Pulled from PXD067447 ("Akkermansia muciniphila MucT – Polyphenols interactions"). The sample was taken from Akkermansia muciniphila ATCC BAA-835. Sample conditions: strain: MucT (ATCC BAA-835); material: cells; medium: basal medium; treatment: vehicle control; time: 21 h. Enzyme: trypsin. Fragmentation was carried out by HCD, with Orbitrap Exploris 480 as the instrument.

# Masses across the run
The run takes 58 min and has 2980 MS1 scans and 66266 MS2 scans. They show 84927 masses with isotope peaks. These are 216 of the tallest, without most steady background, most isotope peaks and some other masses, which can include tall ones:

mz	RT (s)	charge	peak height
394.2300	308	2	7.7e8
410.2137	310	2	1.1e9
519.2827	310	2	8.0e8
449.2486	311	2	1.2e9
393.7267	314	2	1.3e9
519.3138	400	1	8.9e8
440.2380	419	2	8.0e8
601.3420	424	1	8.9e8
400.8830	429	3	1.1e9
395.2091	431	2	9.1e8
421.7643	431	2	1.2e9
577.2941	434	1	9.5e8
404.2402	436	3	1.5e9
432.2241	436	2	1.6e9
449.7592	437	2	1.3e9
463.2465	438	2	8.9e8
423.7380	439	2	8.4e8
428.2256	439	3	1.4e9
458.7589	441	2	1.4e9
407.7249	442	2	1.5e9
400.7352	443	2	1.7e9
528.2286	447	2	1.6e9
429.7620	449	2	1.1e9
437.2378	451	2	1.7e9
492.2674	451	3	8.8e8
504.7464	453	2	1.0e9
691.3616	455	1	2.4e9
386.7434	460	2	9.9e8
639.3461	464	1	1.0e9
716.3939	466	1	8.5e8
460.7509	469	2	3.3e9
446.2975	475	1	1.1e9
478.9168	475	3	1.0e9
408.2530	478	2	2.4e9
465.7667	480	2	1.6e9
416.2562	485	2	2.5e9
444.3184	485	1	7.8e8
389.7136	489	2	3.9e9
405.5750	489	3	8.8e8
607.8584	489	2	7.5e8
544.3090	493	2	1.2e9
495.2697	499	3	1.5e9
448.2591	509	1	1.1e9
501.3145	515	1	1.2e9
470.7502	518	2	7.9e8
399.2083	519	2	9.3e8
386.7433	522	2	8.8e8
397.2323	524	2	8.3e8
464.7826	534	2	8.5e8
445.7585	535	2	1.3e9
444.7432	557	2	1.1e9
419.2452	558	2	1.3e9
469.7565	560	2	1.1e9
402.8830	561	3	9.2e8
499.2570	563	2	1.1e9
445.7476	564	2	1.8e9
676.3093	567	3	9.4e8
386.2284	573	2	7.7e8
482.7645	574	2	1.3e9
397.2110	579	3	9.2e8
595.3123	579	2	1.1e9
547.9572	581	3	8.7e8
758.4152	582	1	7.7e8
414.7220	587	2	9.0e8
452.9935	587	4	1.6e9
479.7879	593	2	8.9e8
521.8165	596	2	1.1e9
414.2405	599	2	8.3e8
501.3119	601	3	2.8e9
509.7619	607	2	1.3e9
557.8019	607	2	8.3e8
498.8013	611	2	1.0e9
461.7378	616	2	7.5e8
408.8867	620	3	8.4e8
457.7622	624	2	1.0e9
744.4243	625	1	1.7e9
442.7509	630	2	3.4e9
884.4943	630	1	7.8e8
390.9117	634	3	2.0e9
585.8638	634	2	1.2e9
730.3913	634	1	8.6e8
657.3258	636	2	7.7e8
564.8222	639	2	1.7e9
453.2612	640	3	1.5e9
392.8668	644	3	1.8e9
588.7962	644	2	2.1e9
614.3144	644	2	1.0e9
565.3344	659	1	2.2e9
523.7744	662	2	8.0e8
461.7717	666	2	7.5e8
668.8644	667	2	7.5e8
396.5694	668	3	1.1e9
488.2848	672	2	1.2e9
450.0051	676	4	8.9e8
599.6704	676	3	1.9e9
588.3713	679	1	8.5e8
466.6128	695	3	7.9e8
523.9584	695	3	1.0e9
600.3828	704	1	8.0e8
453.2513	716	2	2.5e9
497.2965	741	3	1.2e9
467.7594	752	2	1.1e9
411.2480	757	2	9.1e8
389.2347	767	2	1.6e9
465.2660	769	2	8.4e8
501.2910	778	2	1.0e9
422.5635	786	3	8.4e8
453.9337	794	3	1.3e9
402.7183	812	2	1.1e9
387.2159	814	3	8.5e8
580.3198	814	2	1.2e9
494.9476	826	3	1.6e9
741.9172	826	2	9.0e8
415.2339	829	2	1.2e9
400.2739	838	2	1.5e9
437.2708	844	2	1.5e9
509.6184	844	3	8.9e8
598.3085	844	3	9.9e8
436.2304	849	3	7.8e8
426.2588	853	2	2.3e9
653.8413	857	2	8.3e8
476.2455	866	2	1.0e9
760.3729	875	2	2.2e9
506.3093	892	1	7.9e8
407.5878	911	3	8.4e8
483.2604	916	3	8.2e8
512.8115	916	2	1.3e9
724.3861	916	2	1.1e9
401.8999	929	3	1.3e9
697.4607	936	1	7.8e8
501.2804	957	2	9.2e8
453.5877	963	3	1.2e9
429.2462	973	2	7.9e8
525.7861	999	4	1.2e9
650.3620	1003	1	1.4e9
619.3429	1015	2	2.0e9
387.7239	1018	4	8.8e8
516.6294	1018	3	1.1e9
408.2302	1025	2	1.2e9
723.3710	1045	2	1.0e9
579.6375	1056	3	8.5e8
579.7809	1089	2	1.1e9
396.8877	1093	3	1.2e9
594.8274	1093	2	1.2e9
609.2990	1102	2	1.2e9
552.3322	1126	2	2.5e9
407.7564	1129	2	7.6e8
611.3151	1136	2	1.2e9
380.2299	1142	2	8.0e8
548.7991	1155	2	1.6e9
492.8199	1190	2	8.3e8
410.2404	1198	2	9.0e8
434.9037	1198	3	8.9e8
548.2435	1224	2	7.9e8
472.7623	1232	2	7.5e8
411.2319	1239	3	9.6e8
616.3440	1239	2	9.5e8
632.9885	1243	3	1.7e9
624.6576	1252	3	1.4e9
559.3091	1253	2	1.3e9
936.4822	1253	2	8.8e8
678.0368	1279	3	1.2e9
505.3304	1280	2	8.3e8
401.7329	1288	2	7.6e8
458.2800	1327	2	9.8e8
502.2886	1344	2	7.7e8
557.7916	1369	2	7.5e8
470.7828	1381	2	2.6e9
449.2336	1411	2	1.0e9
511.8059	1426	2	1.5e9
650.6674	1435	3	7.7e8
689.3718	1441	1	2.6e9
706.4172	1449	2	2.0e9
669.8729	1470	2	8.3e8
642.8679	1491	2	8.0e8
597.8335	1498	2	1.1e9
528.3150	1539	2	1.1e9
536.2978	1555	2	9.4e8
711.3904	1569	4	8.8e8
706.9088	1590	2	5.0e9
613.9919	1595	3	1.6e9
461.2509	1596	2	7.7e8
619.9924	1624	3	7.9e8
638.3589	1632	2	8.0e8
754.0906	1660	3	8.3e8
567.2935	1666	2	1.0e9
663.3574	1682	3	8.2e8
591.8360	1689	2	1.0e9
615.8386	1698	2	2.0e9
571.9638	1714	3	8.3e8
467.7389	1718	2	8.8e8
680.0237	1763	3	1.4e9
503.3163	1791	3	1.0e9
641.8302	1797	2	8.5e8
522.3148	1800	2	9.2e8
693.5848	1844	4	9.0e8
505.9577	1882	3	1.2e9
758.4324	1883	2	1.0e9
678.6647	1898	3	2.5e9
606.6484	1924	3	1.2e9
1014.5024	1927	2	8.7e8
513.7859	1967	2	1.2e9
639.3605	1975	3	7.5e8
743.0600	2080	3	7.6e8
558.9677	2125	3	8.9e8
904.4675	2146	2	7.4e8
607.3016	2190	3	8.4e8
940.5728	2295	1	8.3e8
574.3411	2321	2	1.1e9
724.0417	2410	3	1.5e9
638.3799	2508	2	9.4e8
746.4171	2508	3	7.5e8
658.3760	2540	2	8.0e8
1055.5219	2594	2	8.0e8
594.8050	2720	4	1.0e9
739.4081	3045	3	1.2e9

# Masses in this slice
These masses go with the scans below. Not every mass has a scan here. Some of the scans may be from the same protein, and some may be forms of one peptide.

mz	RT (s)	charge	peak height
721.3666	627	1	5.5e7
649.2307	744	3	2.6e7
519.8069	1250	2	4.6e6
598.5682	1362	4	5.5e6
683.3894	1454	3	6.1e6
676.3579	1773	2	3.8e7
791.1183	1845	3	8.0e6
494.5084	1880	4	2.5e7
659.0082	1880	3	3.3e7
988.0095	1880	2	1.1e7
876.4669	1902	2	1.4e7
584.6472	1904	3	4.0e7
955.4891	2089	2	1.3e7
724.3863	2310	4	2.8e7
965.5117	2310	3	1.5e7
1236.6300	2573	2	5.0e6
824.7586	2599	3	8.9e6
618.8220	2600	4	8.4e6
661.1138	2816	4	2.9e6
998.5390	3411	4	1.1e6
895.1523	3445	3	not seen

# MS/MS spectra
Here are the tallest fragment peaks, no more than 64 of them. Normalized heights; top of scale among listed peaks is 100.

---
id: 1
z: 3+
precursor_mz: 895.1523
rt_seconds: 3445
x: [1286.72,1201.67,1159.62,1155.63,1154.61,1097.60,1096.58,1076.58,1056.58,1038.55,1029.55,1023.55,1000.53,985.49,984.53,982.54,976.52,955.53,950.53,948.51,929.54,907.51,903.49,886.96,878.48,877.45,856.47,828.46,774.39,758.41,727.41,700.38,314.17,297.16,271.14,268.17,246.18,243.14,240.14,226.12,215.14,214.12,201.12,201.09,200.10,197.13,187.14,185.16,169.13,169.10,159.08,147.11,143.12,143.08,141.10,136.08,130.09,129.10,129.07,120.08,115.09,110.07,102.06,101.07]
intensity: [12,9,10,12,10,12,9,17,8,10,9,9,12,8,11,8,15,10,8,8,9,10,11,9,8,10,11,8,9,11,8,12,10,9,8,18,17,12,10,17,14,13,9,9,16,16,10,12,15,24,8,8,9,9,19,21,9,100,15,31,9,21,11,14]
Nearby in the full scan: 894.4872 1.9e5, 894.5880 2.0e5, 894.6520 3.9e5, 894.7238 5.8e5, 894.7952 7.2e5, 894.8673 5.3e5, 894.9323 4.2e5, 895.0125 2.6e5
Assignment: unidentified

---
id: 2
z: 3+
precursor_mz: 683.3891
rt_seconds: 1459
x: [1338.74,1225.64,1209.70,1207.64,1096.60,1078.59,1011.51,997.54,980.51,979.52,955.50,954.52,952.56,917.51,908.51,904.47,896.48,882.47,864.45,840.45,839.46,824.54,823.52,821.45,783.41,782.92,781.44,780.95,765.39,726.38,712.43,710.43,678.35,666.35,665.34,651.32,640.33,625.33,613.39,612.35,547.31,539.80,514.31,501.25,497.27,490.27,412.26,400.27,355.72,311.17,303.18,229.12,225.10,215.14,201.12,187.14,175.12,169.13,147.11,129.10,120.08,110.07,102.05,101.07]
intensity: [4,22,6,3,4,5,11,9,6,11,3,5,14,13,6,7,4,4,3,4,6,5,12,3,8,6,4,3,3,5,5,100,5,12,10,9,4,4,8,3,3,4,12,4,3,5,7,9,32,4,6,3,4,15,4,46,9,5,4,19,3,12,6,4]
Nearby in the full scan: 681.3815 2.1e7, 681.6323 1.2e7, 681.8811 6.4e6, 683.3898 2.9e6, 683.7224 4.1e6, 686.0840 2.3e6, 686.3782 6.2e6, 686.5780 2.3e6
Assignment: TITATHTLGTVELPVNPKR 0.99
Source protein: Periplasmic binding protein (Amuc_1928, B2UNM5)
Annotated peaks: 175.12 y1 +R; 400.27 y3 +PK; 514.31 y4 +N; 710.43 y6 +PV; 355.72 y6^2; 823.52 y7 +L; 412.26 y7^2; 952.56 y8 +E; 1209.70 y11 +GTV; 712.43 y13^2 +TL; 780.95 y14^2 +H; 917.51 y17^2 +TAT; 215.14 b2 +TI; 625.33 b6; 726.38 b7 +T; 839.46 b8 +L; 896.48 b9 +G; 997.54 b10 +T; 1096.60 b11 +V; 1225.64 b12 +E; 1338.74 b13 +L; 908.51 y17-H2O^2; 821.45 b8-H2O; 979.52 b10-H2O; 490.27 b10-H2O^2; 1078.59 b11-H2O; 539.80 b11-H2O^2; 1207.64 b12-H2O; 187.14 a2; 201.12 int(TV); 229.12 int(VE); 311.17 int(PVN); 102.05 Imm-E; 110.07 Imm-H

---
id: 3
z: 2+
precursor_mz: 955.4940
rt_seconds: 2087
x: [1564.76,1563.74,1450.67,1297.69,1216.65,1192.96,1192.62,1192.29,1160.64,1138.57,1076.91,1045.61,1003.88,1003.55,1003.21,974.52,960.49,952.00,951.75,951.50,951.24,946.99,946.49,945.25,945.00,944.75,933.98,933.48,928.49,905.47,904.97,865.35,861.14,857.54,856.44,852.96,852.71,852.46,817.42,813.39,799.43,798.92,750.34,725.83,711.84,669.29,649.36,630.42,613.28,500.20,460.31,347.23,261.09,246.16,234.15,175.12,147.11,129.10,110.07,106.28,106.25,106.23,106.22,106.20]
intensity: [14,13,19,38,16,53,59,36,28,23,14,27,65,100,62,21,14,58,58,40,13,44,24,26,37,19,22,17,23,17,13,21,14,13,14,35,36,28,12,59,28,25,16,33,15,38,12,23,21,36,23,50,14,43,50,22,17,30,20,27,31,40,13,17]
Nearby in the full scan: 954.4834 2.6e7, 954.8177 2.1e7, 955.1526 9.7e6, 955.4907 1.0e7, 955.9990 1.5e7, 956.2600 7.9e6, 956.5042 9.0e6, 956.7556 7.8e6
Assignment: TPDGEIHDGMGGIGLILSK 0.99
Source protein: Phospholipid/glycerol acyltransferase (Amuc_0595, B2UPF5)
Annotated peaks: 147.11 y1 +K; 234.15 y2 +S; 347.23 y3 +L; 460.31 y4 +I; 630.42 y6 +GL; 1045.61 y11; 1160.64 y12 +D; 1297.69 y13 +H; 649.36 y13^2; 798.92 y16^2 +GEI; 856.44 y17^2 +D; 904.97 y18^2 +P; 500.20 b5; 613.28 b6 +I; 750.34 b7 +H; 669.29 b14^2; 1450.67 b15 +L; 725.83 b15^2; 1563.74 b16 +I; 129.10 y1-H2O; 946.49 precursor-H2O^2; 110.07 Imm-H; 799.43 y16^2 M+1; 905.47 y18^2 M+1; 946.99 precursor-H2O^2 M+1

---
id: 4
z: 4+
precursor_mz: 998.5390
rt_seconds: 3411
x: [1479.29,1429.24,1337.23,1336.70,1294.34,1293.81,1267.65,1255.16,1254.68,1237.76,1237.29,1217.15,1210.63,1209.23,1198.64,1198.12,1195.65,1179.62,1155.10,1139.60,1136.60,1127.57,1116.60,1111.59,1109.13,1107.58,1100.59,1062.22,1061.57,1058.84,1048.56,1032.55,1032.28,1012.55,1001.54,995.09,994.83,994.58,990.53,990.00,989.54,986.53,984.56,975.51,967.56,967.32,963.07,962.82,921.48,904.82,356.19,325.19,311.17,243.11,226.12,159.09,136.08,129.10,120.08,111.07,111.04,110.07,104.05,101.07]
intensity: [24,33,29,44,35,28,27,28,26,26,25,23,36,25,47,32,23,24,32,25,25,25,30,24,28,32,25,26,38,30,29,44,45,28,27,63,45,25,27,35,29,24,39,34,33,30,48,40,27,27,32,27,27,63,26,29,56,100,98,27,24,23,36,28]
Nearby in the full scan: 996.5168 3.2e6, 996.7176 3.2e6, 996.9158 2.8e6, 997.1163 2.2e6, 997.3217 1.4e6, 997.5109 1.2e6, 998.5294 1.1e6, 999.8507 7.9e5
Assignment: NGAIILLDPQVWYLSGGGIISLNKMISEVEAAFTDKK 0.60; else something unlisted 0.40
Source protein: Periplasmic binding protein (Amuc_1928, B2UNM5), if the peptide is right
Annotated peaks: 1012.55 y18^2; 1198.12 y23^2; 1254.68 y24^2 +L; 1429.24 y26^2 +WY; 243.11 b3 +NGA; 356.19 b4 +I; 129.10 y1-H2O; 311.17 y5-NH3^2; 990.53 y9-H2O; 325.19 int(PQV); 101.07 Imm-Q; 104.05 Imm-M; 120.08 Imm-F; 136.08 Imm-Y; 159.09 Imm-W

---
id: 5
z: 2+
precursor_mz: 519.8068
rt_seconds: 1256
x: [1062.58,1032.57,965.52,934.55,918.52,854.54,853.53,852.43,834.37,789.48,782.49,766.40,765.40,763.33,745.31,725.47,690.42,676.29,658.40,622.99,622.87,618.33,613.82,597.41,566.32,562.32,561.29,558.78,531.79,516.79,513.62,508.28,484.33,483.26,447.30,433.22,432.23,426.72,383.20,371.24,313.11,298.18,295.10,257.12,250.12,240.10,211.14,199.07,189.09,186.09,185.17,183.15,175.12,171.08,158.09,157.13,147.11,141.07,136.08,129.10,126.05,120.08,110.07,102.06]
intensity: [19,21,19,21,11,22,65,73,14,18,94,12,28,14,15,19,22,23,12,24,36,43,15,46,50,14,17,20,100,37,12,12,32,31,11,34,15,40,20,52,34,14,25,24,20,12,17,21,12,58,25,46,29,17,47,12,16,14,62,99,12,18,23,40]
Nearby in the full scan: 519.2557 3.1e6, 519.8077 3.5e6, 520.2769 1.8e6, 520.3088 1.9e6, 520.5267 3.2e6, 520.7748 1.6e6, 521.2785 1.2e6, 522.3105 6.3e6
Assignment: NAAGQIIPVR 0.99
Source protein: Coagulation factor 5/8 type domain protein (Amuc_0803, B2UQA1)
Annotated peaks: 175.12 y1 +R; 371.24 y3 +PV; 484.33 y4 +I; 597.41 y5 +I; 725.47 y6 +Q; 782.49 y7 +G; 853.53 y8 +A; 186.09 b2 +NA; 257.12 b3 +A; 240.10 b3-NH3; 158.09 a2
Another precursor seems to contribute: KMTAEDSALVNEVKDKTAK [z=4] - 147.11 y1; 432.23 b4; 447.30 y4; 562.32 y5; 676.29 b6; 690.42 y6; 763.33 b7; 789.48 y7; 918.52 y8; 1032.57 y9

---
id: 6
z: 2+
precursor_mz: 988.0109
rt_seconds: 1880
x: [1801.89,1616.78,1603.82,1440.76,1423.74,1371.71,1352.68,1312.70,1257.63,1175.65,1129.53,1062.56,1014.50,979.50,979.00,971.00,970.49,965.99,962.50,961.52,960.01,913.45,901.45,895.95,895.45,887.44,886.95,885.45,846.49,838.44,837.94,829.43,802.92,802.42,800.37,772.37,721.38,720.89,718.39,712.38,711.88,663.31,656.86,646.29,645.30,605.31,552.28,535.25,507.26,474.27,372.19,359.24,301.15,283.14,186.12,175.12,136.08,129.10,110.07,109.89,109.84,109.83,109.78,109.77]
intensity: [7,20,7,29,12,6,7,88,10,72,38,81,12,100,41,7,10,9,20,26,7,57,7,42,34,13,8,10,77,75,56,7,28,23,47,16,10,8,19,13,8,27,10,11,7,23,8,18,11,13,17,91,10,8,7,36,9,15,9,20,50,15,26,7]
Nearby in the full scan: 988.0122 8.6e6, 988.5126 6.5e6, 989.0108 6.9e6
Assignment: GKDAYQHLTDKIMDAIR 0.99
Source protein: Phospholipid/glycerol acyltransferase (Amuc_0595, B2UPF5)
Annotated peaks: 175.12 y1 +R; 359.24 y3 +AI; 474.27 y4 +D; 605.31 y5 +M; 718.39 y6 +I; 846.49 y7 +K; 961.52 y8 +D; 1062.56 y9 +T; 1175.65 y10 +L; 1312.70 y11 +H; 656.86 y11^2; 1440.76 y12 +Q; 720.89 y12^2; 1603.82 y13 +Y; 802.42 y13^2; 837.94 y14^2 +A; 895.45 y15^2 +D; 186.12 b2 +GK; 301.15 b3 +D; 372.19 b4 +A; 535.25 b5 +Y; 663.31 b6 +Q; 800.37 b7 +H; 913.45 b8 +L; 1014.50 b9 +T; 1129.53 b10 +D; 1257.63 b11 +K; 1616.78 b14 +IMD; 1423.74 y12-NH3; 711.88 y12-H2O^2; 712.38 y12-NH3^2; 829.43 y14-NH3^2; 283.14 b3-H2O; 645.30 b6-H2O; 646.29 b6-NH3; 1352.68 b12-H2O; 507.26 a5; 772.37 a7; 885.45 a8; 979.00 precursor-H2O^2; 979.50 precursor-NH3^2; 110.07 Imm-H; 136.08 Imm-Y; 802.92 y13^2 M+1; 838.44 y14^2 M+1; 895.95 y15^2 M+1

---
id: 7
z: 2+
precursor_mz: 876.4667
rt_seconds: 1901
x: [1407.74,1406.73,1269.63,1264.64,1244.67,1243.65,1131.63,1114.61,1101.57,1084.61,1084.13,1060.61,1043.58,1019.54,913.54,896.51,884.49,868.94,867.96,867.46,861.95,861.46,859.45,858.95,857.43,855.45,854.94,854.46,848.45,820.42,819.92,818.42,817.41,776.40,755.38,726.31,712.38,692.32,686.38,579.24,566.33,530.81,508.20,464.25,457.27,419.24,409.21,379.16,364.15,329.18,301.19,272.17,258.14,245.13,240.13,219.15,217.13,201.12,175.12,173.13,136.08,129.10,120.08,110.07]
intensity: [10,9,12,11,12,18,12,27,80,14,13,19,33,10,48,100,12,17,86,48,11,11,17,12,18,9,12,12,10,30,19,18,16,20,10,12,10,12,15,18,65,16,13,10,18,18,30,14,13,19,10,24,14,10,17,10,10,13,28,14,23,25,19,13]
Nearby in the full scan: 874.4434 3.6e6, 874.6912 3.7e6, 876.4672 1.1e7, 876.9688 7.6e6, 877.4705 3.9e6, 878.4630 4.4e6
Assignment: ISGAYEAFPIGARFPR 0.99
Source protein: Phospholipid/glycerol acyltransferase (Amuc_0595, B2UPF5)
Annotated peaks: 175.12 y1 +R; 272.17 y2 +P; 419.24 y3 +F; 913.54 y8; 457.27 y8^2; 1060.61 y9 +F; 530.81 y9^2; 1131.63 y10 +A; 566.33 y10^2; 712.38 y12^2 +YE; 776.40 y14^2 +GA; 819.92 y15^2 +S; 201.12 b2 +IS; 258.14 b3 +G; 329.18 b4 +A; 692.32 b7 +YEA; 686.38 y6-NH3; 896.51 y8-NH3; 1043.58 y9-NH3; 1114.61 y10-NH3; 1243.65 y11-NH3; 1406.73 y12-NH3; 240.13 b3-H2O; 173.13 a2; 301.19 a4; 867.46 precursor-H2O^2; 867.96 precursor-NH3^2; 217.13 int(FP-CO); 245.13 int(FP); 364.15 int(AYE); 379.16 int(SGAY); 120.08 Imm-F; 136.08 Imm-Y; 820.42 y15^2 M+1; 1407.74 y12-NH3 M+1

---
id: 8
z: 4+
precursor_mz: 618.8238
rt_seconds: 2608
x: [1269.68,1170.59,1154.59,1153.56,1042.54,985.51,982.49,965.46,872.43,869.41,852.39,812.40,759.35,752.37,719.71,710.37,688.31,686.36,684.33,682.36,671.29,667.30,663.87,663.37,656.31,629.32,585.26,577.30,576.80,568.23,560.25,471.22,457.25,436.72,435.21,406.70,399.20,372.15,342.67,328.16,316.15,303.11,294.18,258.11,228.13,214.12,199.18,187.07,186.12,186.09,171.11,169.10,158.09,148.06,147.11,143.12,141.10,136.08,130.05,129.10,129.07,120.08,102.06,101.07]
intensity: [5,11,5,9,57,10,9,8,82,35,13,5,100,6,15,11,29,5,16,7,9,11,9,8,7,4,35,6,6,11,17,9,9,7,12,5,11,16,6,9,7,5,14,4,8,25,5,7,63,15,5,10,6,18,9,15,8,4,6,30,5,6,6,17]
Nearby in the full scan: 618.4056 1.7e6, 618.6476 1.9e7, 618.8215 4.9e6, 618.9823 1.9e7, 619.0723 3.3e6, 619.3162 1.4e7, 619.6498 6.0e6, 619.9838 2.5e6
Assignment: GKDAYQHLTDKIMDAIRSLPAE 0.60; else something unlisted 0.40
Source protein: Phospholipid/glycerol acyltransferase (Amuc_0595, B2UPF5), if the peptide is right
Annotated peaks: 148.06 y1 +E; 316.15 y3 +PA; 186.12 b2 +GK; 629.32 b11^2; 719.71 b19^3; 130.05 y1-H2O; 663.37 y12-H2O^2; 1042.54 y18-NH3^2; 169.10 b2-NH3; 1154.59 b21-NH3^2; 101.07 Imm-Q; 102.06 Imm-E; 136.08 Imm-Y; 663.87 y12-H2O^2 M+1
Another precursor seems to contribute: NVNAGEVQGLLAQCYFK [z=3] - 147.11 y1; 214.12 b2; 294.18 y2; 328.16 b3; 399.20 b4; 457.25 y3; 560.25 y4; 585.26 b6; 684.33 b7; 688.31 y5; 759.35 y6; 869.41 b9; 872.43 y7; 982.49 b10; 985.51 y8; 1170.59 y10

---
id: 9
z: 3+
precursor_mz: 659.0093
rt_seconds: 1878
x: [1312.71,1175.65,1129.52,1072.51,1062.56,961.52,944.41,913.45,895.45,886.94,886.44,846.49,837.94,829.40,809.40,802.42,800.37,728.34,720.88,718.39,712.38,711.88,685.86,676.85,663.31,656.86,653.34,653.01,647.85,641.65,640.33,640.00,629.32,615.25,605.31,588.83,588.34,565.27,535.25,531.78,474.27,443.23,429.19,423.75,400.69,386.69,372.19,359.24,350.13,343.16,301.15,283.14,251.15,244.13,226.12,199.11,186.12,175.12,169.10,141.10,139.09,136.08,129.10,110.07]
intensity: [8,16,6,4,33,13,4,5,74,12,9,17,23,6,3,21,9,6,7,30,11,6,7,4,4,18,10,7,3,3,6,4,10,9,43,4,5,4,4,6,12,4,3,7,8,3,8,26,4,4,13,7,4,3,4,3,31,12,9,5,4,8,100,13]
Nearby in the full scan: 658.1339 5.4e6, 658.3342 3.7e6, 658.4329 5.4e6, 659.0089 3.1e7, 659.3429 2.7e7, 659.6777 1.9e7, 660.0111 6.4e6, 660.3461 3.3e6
Same neutral mass as scan 6, in a different charge state and at about the same time. The peaks in common include that scan's y9, y10, y11, y11^2, y12^2, y13^2, y14^2 and y15^2.
Assignment: GKDAYQHLTDKIMDAIR 0.99
Source protein: Phospholipid/glycerol acyltransferase (Amuc_0595, B2UPF5)
Annotated peaks: 175.12 y1 +R; 359.24 y3 +AI; 474.27 y4 +D; 605.31 y5 +M; 718.39 y6 +I; 846.49 y7 +K; 423.75 y7^2; 961.52 y8 +D; 1062.56 y9 +T; 531.78 y9^2; 1175.65 y10 +L; 1312.71 y11 +H; 656.86 y11^2; 720.88 y12^2 +Q; 802.42 y13^2 +Y; 837.94 y14^2 +A; 895.45 y15^2 +D; 640.00 y16^3 +K; 186.12 b2 +GK; 301.15 b3 +D; 372.19 b4 +A; 535.25 b5 +Y; 663.31 b6 +Q; 800.37 b7 +H; 400.69 b7^2; 913.45 b8 +L; 1129.52 b10 +TD; 565.27 b10^2; 629.32 b11^2 +K; 685.86 b12^2 +I; 647.85 y11-H2O^2; 711.88 y12-H2O^2; 712.38 y12-NH3^2; 886.44 y15-H2O^2; 886.94 y15-NH3^2; 169.10 b2-NH3; 283.14 b3-H2O; 676.85 b12-H2O^2; 653.01 precursor-H2O^3; 653.34 precursor-NH3^3; 244.13 int(KD); 251.15 int(HL); 350.13 int(DAY); 429.19 int(YQH); 110.07 Imm-H; 136.08 Imm-Y; 640.33 y16^3 M+1

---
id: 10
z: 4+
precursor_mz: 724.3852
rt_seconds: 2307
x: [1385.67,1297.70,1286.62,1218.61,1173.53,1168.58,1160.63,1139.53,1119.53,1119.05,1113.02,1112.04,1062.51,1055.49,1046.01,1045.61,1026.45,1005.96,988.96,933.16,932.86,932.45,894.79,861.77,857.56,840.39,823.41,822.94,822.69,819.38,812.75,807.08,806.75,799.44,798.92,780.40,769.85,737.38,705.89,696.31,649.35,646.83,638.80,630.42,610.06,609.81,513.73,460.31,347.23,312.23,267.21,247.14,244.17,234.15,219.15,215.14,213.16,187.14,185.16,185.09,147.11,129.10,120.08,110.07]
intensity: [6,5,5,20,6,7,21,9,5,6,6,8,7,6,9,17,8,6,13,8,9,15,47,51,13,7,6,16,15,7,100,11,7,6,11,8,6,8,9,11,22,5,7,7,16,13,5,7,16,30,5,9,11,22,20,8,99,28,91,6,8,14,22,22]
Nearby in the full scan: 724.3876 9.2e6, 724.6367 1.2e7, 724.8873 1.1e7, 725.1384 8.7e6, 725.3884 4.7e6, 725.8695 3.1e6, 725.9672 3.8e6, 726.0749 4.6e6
Against scan 3, the neutral mass is about 984.54 Da heavier. Shared peaks include that scan's y3, y4, y6, y11, y12, y13, y13^2 and y16^2.
Assignment: VLVFPEGSRTPDGEIHDGMGGIGLILSK 0.99
Source protein: Phospholipid/glycerol acyltransferase (Amuc_0595, B2UPF5)
Annotated peaks: 147.11 y1 +K; 234.15 y2 +S; 347.23 y3 +L; 460.31 y4 +I; 630.42 y6 +GL; 857.56 y9 +GGI; 1045.61 y11 +GM; 1160.63 y12 +D; 1297.70 y13 +H; 649.35 y13^2; 705.89 y14^2 +I; 798.92 y16^2 +GE; 737.38 y22^3; 780.40 y23^3 +E; 1218.61 y24^2 +P; 812.75 y24^3; 861.77 y25^3 +F; 894.79 y26^3 +V; 213.16 b2 +VL; 312.23 b3 +V; 129.10 y1-H2O; 185.16 a2; 219.15 int(VF-CO); 247.14 int(VF); 110.07 Imm-H; 120.08 Imm-F

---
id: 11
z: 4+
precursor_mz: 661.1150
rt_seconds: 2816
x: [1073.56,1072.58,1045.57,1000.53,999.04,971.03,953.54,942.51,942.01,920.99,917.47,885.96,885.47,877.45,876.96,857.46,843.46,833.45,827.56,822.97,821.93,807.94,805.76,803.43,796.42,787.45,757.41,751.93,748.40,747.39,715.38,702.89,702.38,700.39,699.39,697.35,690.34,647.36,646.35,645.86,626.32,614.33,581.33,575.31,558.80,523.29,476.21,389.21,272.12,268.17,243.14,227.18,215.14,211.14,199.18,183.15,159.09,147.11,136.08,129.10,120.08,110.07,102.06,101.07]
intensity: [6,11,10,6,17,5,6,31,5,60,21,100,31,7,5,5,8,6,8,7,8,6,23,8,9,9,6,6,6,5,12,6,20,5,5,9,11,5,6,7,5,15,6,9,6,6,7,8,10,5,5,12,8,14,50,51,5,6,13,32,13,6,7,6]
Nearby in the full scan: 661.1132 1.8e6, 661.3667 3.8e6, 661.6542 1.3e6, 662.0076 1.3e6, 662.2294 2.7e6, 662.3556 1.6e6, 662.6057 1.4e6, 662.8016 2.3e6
Assignment: LLGDVFGVPEKAAEAVKNIDEAVTR 0.99
Source protein: Periplasmic binding protein (Amuc_1928, B2UNM5)
Annotated peaks: 575.31 y5; 690.34 y6 +D; 803.43 y7 +I; 917.47 y8 +N; 1045.57 y9 +K; 523.29 y9^2; 807.94 y15^2; 920.99 y17^2 +PE; 614.33 y17^3; 647.36 y18^3 +V; 999.04 y19^2 +G; 1072.58 y20^2 +F; 715.38 y20^3; 748.40 y21^3 +V; 805.76 y23^3 +GD; 843.46 y24^3 +L; 227.18 b2 +LL; 702.38 b7; 199.18 a2; 272.12 int(GDV); 626.32 int(PEKAAE); 102.06 Imm-E; 120.08 Imm-F

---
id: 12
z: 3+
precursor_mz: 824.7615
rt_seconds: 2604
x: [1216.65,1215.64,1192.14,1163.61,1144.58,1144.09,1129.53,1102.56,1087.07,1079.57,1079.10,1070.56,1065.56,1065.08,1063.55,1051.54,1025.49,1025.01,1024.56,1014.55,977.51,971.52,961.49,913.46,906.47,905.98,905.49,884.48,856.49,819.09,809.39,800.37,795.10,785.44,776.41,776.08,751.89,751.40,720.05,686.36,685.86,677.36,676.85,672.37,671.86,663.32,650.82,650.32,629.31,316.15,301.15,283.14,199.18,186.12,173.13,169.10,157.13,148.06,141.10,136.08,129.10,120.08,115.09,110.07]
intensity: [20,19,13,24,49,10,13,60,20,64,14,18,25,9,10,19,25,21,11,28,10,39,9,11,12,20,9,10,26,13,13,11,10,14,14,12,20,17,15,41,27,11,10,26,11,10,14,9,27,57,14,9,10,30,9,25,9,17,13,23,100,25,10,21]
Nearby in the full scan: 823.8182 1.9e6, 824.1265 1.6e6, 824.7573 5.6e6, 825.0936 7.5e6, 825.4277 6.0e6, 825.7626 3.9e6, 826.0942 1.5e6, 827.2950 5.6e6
Compared with scan 6, the neutral mass is about 497.26 Da heavier. The peaks in common include scan 6's b2, b3, b6, b7, b8 and b10. Shifted by that mass: scan 6's y1 to 672.37 (y6 here), y3 to 856.49 (y8 here), y4 to 971.52 (y9 here), y5 to 1102.56 (y10 here), y6 to 1215.64 (y11 here).
Assignment: GKDAYQHLTDKIMDAIRSLPAE 0.99
Source protein: Phospholipid/glycerol acyltransferase (Amuc_0595, B2UPF5)
Annotated peaks: 148.06 y1 +E; 316.15 y3 +PA; 672.37 y6 +RSL; 785.44 y7 +I; 856.49 y8 +A; 971.52 y9 +D; 1102.56 y10 +M; 1215.64 y11 +I; 905.49 y16^2; 186.12 b2 +GK; 301.15 b3 +D; 663.32 b6 +AYQ; 800.37 b7 +H; 913.46 b8 +L; 1129.53 b10 +TD; 629.31 b11^2 +K; 685.86 b12^2 +I; 169.10 b2-NH3; 283.14 b3-H2O; 676.85 b12-H2O^2; 819.09 precursor-NH3^3; 110.07 Imm-H; 136.08 Imm-Y; 686.36 b12^2 M+1; 1216.65 y11 M+1

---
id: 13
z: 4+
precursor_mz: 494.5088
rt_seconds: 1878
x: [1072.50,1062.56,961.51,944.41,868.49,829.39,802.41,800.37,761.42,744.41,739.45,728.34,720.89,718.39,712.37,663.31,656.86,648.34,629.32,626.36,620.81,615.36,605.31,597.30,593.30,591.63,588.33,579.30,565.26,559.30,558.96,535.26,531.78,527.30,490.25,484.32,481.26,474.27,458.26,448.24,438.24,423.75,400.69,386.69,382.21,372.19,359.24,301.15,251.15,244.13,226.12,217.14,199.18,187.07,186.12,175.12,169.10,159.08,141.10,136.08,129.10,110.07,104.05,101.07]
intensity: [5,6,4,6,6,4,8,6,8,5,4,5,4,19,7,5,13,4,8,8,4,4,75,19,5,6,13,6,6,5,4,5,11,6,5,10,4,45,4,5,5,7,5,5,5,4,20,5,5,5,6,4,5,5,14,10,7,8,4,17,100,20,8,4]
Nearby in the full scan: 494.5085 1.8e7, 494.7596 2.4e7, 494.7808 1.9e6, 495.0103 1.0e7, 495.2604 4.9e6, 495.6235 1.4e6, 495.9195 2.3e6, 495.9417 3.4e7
Same neutral mass as scan 9, in a different charge state and at about the same time. Recurring here: that scan's y6, y7^2, y8, y9, y9^2, y11^2, y12^2 and y13^2.
Assignment: GKDAYQHLTDKIMDAIR 0.99
Source protein: Phospholipid/glycerol acyltransferase (Amuc_0595, B2UPF5)
Annotated peaks: 175.12 y1 +R; 359.24 y3 +AI; 474.27 y4 +D; 605.31 y5 +M; 718.39 y6 +I; 423.75 y7^2 +K; 961.51 y8 +D; 481.26 y8^2; 1062.56 y9 +T; 531.78 y9^2; 588.33 y10^2 +L; 656.86 y11^2 +H; 438.24 y11^3; 720.89 y12^2 +Q; 802.41 y13^2 +Y; 558.96 y14^3 +A; 597.30 y15^3 +D; 186.12 b2 +GK; 301.15 b3 +D; 372.19 b4 +A; 663.31 b6 +YQ; 800.37 b7 +H; 400.69 b7^2; 565.26 b10^2 +LTD; 629.32 b11^2 +K; 648.34 y11-NH3^2; 712.37 y12-NH3^2; 169.10 b2-NH3; 490.25 precursor-NH3^4; 159.08 int(DA-CO); 187.07 int(DA); 244.13 int(KD); 251.15 int(HL); 458.26 int(LTDK); 101.07 Imm-Q; 104.05 Imm-M; 110.07 Imm-H; 136.08 Imm-Y; 559.30 y14^3 M+1
Another precursor seems to contribute: RLGAEVLEMPVIR [z=3] - 484.32 y4; 615.36 y5; 626.36 b6; 739.45 b7; 744.41 y6; 868.49 b8

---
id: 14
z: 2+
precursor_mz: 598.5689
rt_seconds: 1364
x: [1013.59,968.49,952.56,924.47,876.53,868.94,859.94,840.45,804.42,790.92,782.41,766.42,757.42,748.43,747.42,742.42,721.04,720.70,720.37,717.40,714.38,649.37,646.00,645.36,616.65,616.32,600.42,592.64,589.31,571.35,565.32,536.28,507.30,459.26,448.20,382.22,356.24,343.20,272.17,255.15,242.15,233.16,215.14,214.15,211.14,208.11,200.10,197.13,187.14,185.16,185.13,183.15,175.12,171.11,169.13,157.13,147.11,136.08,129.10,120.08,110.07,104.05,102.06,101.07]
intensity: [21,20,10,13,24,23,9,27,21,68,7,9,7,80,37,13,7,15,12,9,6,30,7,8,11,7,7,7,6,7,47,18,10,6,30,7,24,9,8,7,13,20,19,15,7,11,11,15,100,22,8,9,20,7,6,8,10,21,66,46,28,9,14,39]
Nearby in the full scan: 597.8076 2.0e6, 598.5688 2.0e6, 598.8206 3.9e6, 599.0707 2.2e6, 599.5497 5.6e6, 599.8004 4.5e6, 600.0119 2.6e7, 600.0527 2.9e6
Assignment: unidentified

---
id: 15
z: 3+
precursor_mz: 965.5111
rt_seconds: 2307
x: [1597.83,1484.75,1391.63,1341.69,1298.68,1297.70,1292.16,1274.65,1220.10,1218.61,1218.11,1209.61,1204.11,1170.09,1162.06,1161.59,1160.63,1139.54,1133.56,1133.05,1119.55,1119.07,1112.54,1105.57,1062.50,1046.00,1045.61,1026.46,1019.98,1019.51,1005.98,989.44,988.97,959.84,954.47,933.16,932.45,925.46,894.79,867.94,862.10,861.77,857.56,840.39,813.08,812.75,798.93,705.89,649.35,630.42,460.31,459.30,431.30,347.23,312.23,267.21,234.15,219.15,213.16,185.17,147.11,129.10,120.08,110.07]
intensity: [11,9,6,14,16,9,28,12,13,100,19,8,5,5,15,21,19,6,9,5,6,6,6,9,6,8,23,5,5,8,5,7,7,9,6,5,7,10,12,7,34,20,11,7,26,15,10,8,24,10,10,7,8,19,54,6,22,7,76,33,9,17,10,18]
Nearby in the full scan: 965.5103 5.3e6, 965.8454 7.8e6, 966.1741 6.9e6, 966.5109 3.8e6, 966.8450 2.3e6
The same neutral mass as scan 10, in a different charge state and at about the same time. Recurring here: scan 10's y12, y13, y13^2, y14^2, y16^2, y24^2, y25^3 and y26^3.
Assignment: VLVFPEGSRTPDGEIHDGMGGIGLILSK 0.99
Source protein: Phospholipid/glycerol acyltransferase (Amuc_0595, B2UPF5)
Annotated peaks: 147.11 y1 +K; 234.15 y2 +S; 347.23 y3 +L; 460.31 y4 +I; 630.42 y6 +GL; 857.56 y9 +GGI; 1045.61 y11 +GM; 1160.63 y12 +D; 1297.70 y13 +H; 649.35 y13^2; 705.89 y14^2 +I; 798.93 y16^2 +GE; 1105.57 y22^2; 1170.09 y23^2 +E; 1218.61 y24^2 +P; 1292.16 y25^2 +F; 861.77 y25^3; 1341.69 y26^2 +V; 894.79 y26^3; 213.16 b2 +VL; 312.23 b3 +V; 459.30 b4 +F; 1298.68 b12; 1484.75 b14 +GE; 1597.83 b15 +I; 867.94 b16^2 +H; 925.46 b17^2 +D; 1019.51 b19^2 +GM; 1133.05 b22^2 +GGI; 1218.11 b24^2 +GL; 1274.65 b25^2 +I; 129.10 y1-H2O; 1161.59 y23-NH3^2; 1209.61 b24-NH3^2; 185.17 a2; 431.30 a4; 959.84 precursor-NH3^3; 110.07 Imm-H; 120.08 Imm-F; 862.10 y25^3 M+1; 1133.56 b22^2 M+1

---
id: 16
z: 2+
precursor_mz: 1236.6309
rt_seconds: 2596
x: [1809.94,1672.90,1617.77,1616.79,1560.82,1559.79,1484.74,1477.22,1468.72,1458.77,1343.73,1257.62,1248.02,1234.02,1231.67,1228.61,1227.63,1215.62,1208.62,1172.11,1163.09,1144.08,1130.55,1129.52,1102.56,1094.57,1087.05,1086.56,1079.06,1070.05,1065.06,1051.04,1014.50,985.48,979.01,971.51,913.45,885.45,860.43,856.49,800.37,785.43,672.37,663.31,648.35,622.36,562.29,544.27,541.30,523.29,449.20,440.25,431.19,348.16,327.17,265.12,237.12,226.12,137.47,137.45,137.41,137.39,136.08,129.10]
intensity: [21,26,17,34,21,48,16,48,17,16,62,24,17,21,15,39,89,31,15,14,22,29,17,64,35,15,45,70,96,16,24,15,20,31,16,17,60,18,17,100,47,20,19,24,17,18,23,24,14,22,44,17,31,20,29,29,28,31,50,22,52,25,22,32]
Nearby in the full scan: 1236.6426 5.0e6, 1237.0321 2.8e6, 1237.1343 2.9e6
Same neutral mass as scan 12, at another charge and at about the same time. Shared peaks include scan 12's b7, b8, b10, y6, y8, y9, y10 and y11.
Assignment: GKDAYQHLTDKIMDAIRSLPAE 0.99
Source protein: Phospholipid/glycerol acyltransferase (Amuc_0595, B2UPF5)
Annotated peaks: 672.37 y6; 856.49 y8 +AI; 971.51 y9 +D; 1102.56 y10 +M; 1215.62 y11 +I; 1343.73 y12 +K; 1458.77 y13 +D; 1559.79 y14 +T; 1672.90 y15 +L; 1809.94 y16 +H; 1051.04 y18^2 +YQ; 1086.56 y19^2 +A; 1144.08 y20^2 +D; 663.31 b6; 800.37 b7 +H; 913.45 b8 +L; 1014.50 b9 +T; 1129.52 b10 +D; 1257.62 b11 +K; 1616.79 b14 +IMD; 979.01 b17^2 +AIR; 1079.06 b19^2 +SL; 1163.09 b21^2 +PA; 1484.74 b13-NH3; 1070.05 b19-H2O^2; 1227.63 precursor-H2O^2; 431.19 int(IMDA); 136.08 Imm-Y

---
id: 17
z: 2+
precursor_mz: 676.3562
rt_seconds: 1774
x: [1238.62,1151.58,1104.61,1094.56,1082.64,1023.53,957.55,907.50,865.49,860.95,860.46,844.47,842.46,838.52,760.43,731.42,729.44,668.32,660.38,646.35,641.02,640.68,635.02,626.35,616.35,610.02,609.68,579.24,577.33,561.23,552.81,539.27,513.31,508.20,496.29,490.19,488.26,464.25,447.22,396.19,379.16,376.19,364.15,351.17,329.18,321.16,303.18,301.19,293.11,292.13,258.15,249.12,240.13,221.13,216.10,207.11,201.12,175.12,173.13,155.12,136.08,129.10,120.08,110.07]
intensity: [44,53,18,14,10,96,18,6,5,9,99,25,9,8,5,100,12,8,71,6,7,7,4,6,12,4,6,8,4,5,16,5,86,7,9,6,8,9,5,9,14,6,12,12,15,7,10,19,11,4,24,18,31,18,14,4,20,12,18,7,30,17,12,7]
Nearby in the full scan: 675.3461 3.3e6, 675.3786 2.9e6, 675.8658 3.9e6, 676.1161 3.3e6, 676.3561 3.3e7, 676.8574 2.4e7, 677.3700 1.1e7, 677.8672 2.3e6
Relative to scan 7, this peptide measures about 400.22 Da lighter. Shared peaks include that scan's b2, b3, b4 and y1. Shifted by that mass: that scan's y8 to 513.31 (y5 here), y9 to 660.38 (y6 here), y10 to 731.42 (y7 here).
Assignment: ISGAYEAFPIGAR 0.99
Source protein: Phospholipid/glycerol acyltransferase (Amuc_0595, B2UPF5)
Annotated peaks: 175.12 y1 +R; 303.18 y3 +GA; 513.31 y5 +PI; 660.38 y6 +F; 731.42 y7 +A; 860.46 y8 +E; 1023.53 y9 +Y; 1094.56 y10 +A; 1151.58 y11 +G; 1238.62 y12 +S; 201.12 b2 +IS; 258.15 b3 +G; 329.18 b4 +A; 496.29 y5-NH3; 539.27 y10-NH3^2; 240.13 b3-H2O; 173.13 a2; 301.19 a4; 216.10 int(SGA); 292.13 int(GAY); 293.11 int(YE); 364.15 int(AYE); 379.16 int(SGAY); 120.08 Imm-F; 136.08 Imm-Y
Another precursor seems to contribute: TFFLDLKQNAR [z=2] - 249.12 b2; 396.19 b3; 488.26 y4; 616.35 y5; 729.44 y6; 844.47 y7; 957.55 y8; 1104.61 y9

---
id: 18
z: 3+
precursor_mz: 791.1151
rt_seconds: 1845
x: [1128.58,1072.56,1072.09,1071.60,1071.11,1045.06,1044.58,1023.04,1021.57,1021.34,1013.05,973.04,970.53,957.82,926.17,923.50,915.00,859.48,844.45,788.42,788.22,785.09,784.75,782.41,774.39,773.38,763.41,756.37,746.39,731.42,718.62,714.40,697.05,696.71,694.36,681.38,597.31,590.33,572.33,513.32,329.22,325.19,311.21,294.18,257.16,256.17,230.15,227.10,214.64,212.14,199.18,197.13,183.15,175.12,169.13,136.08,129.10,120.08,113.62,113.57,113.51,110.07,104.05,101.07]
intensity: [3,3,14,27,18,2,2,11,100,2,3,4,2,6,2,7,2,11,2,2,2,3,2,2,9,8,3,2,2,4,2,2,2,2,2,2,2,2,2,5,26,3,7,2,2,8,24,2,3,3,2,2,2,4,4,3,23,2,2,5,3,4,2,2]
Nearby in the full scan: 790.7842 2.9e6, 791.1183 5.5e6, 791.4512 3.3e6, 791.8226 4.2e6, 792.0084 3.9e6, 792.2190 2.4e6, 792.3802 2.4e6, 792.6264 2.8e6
Assignment: TKVPVQPLRISGAYEAFPIGAR selected as M+1 0.90
Source protein: Phospholipid/glycerol acyltransferase (Amuc_0595, B2UPF5)
Annotated peaks: 175.12 y1 +R; 513.32 y5; 257.16 y5^2; 731.42 y7 +AF; 859.48 y16^2; 923.50 y17^2 +Q; 973.04 y18^2 +V; 1021.57 y19^2 +P; 681.38 y19^3; 1071.11 y20^2 +V; 230.15 b2 +TK; 329.22 b3 +V; 714.40 y7-NH3; 915.00 y17-NH3^2; 1013.05 y19-NH3^2; 212.14 b2-H2O; 311.21 b3-H2O; 169.13 int(VP-CO); 197.13 int(VP); 325.19 int(PVQ); 101.07 Imm-Q; 120.08 Imm-F; 136.08 Imm-Y

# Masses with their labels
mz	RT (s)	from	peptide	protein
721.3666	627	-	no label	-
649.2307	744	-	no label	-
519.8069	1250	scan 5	NAAGQIIPVR	Coagulation factor 5/8 type domain protein (B2UQA1)
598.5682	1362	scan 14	no label	-
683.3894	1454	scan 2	TITATHTLGTVELPVNPKR	Periplasmic binding protein (B2UNM5)
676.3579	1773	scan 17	ISGAYEAFPIGAR	Phospholipid/glycerol acyltransferase (B2UPF5)
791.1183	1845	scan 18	TKVPVQPLRISGAYEAFPIGAR selected as M+1	Phospholipid/glycerol acyltransferase (B2UPF5)
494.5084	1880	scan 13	GKDAYQHLTDKIMDAIR	Phospholipid/glycerol acyltransferase (B2UPF5)
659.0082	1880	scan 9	GKDAYQHLTDKIMDAIR	Phospholipid/glycerol acyltransferase (B2UPF5)
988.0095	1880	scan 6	GKDAYQHLTDKIMDAIR	Phospholipid/glycerol acyltransferase (B2UPF5)
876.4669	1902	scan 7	ISGAYEAFPIGARFPR	Phospholipid/glycerol acyltransferase (B2UPF5)
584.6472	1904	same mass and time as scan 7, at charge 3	ISGAYEAFPIGARFPR	Phospholipid/glycerol acyltransferase (B2UPF5)
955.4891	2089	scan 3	TPDGEIHDGMGGIGLILSK	Phospholipid/glycerol acyltransferase (B2UPF5)
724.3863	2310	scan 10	VLVFPEGSRTPDGEIHDGMGGIGLILSK	Phospholipid/glycerol acyltransferase (B2UPF5)
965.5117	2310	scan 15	VLVFPEGSRTPDGEIHDGMGGIGLILSK	Phospholipid/glycerol acyltransferase (B2UPF5)
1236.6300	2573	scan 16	GKDAYQHLTDKIMDAIRSLPAE	Phospholipid/glycerol acyltransferase (B2UPF5)
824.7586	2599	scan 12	GKDAYQHLTDKIMDAIRSLPAE	Phospholipid/glycerol acyltransferase (B2UPF5)
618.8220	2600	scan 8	GKDAYQHLTDKIMDAIRSLPAE (uncertain)	Phospholipid/glycerol acyltransferase (B2UPF5), if the peptide is right
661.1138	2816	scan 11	LLGDVFGVPEKAAEAVKNIDEAVTR	Periplasmic binding protein (B2UNM5)
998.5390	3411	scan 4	NGAIILLDPQVWYLSGGGIISLNKMISEVEAAFTDKK (uncertain)	Periplasmic binding protein (B2UNM5), if the peptide is right
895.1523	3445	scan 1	no label	-

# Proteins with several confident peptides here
- Scans 2 and 11: 2 peptides of Periplasmic binding protein (Amuc_1928, B2UNM5). These scans cover residues 27-45 and 146-170 of its 307 residues. Scan 4 may belong here too.
- Scans 3, 6, 7, 9, 10, 12, 13, 15, 16, 17 and 18: 7 peptides of Phospholipid/glycerol acyltransferase (Amuc_0595, B2UPF5). These scans cover residues 107-159 and 182-203 of its 203 residues. Scan 8 may belong here too.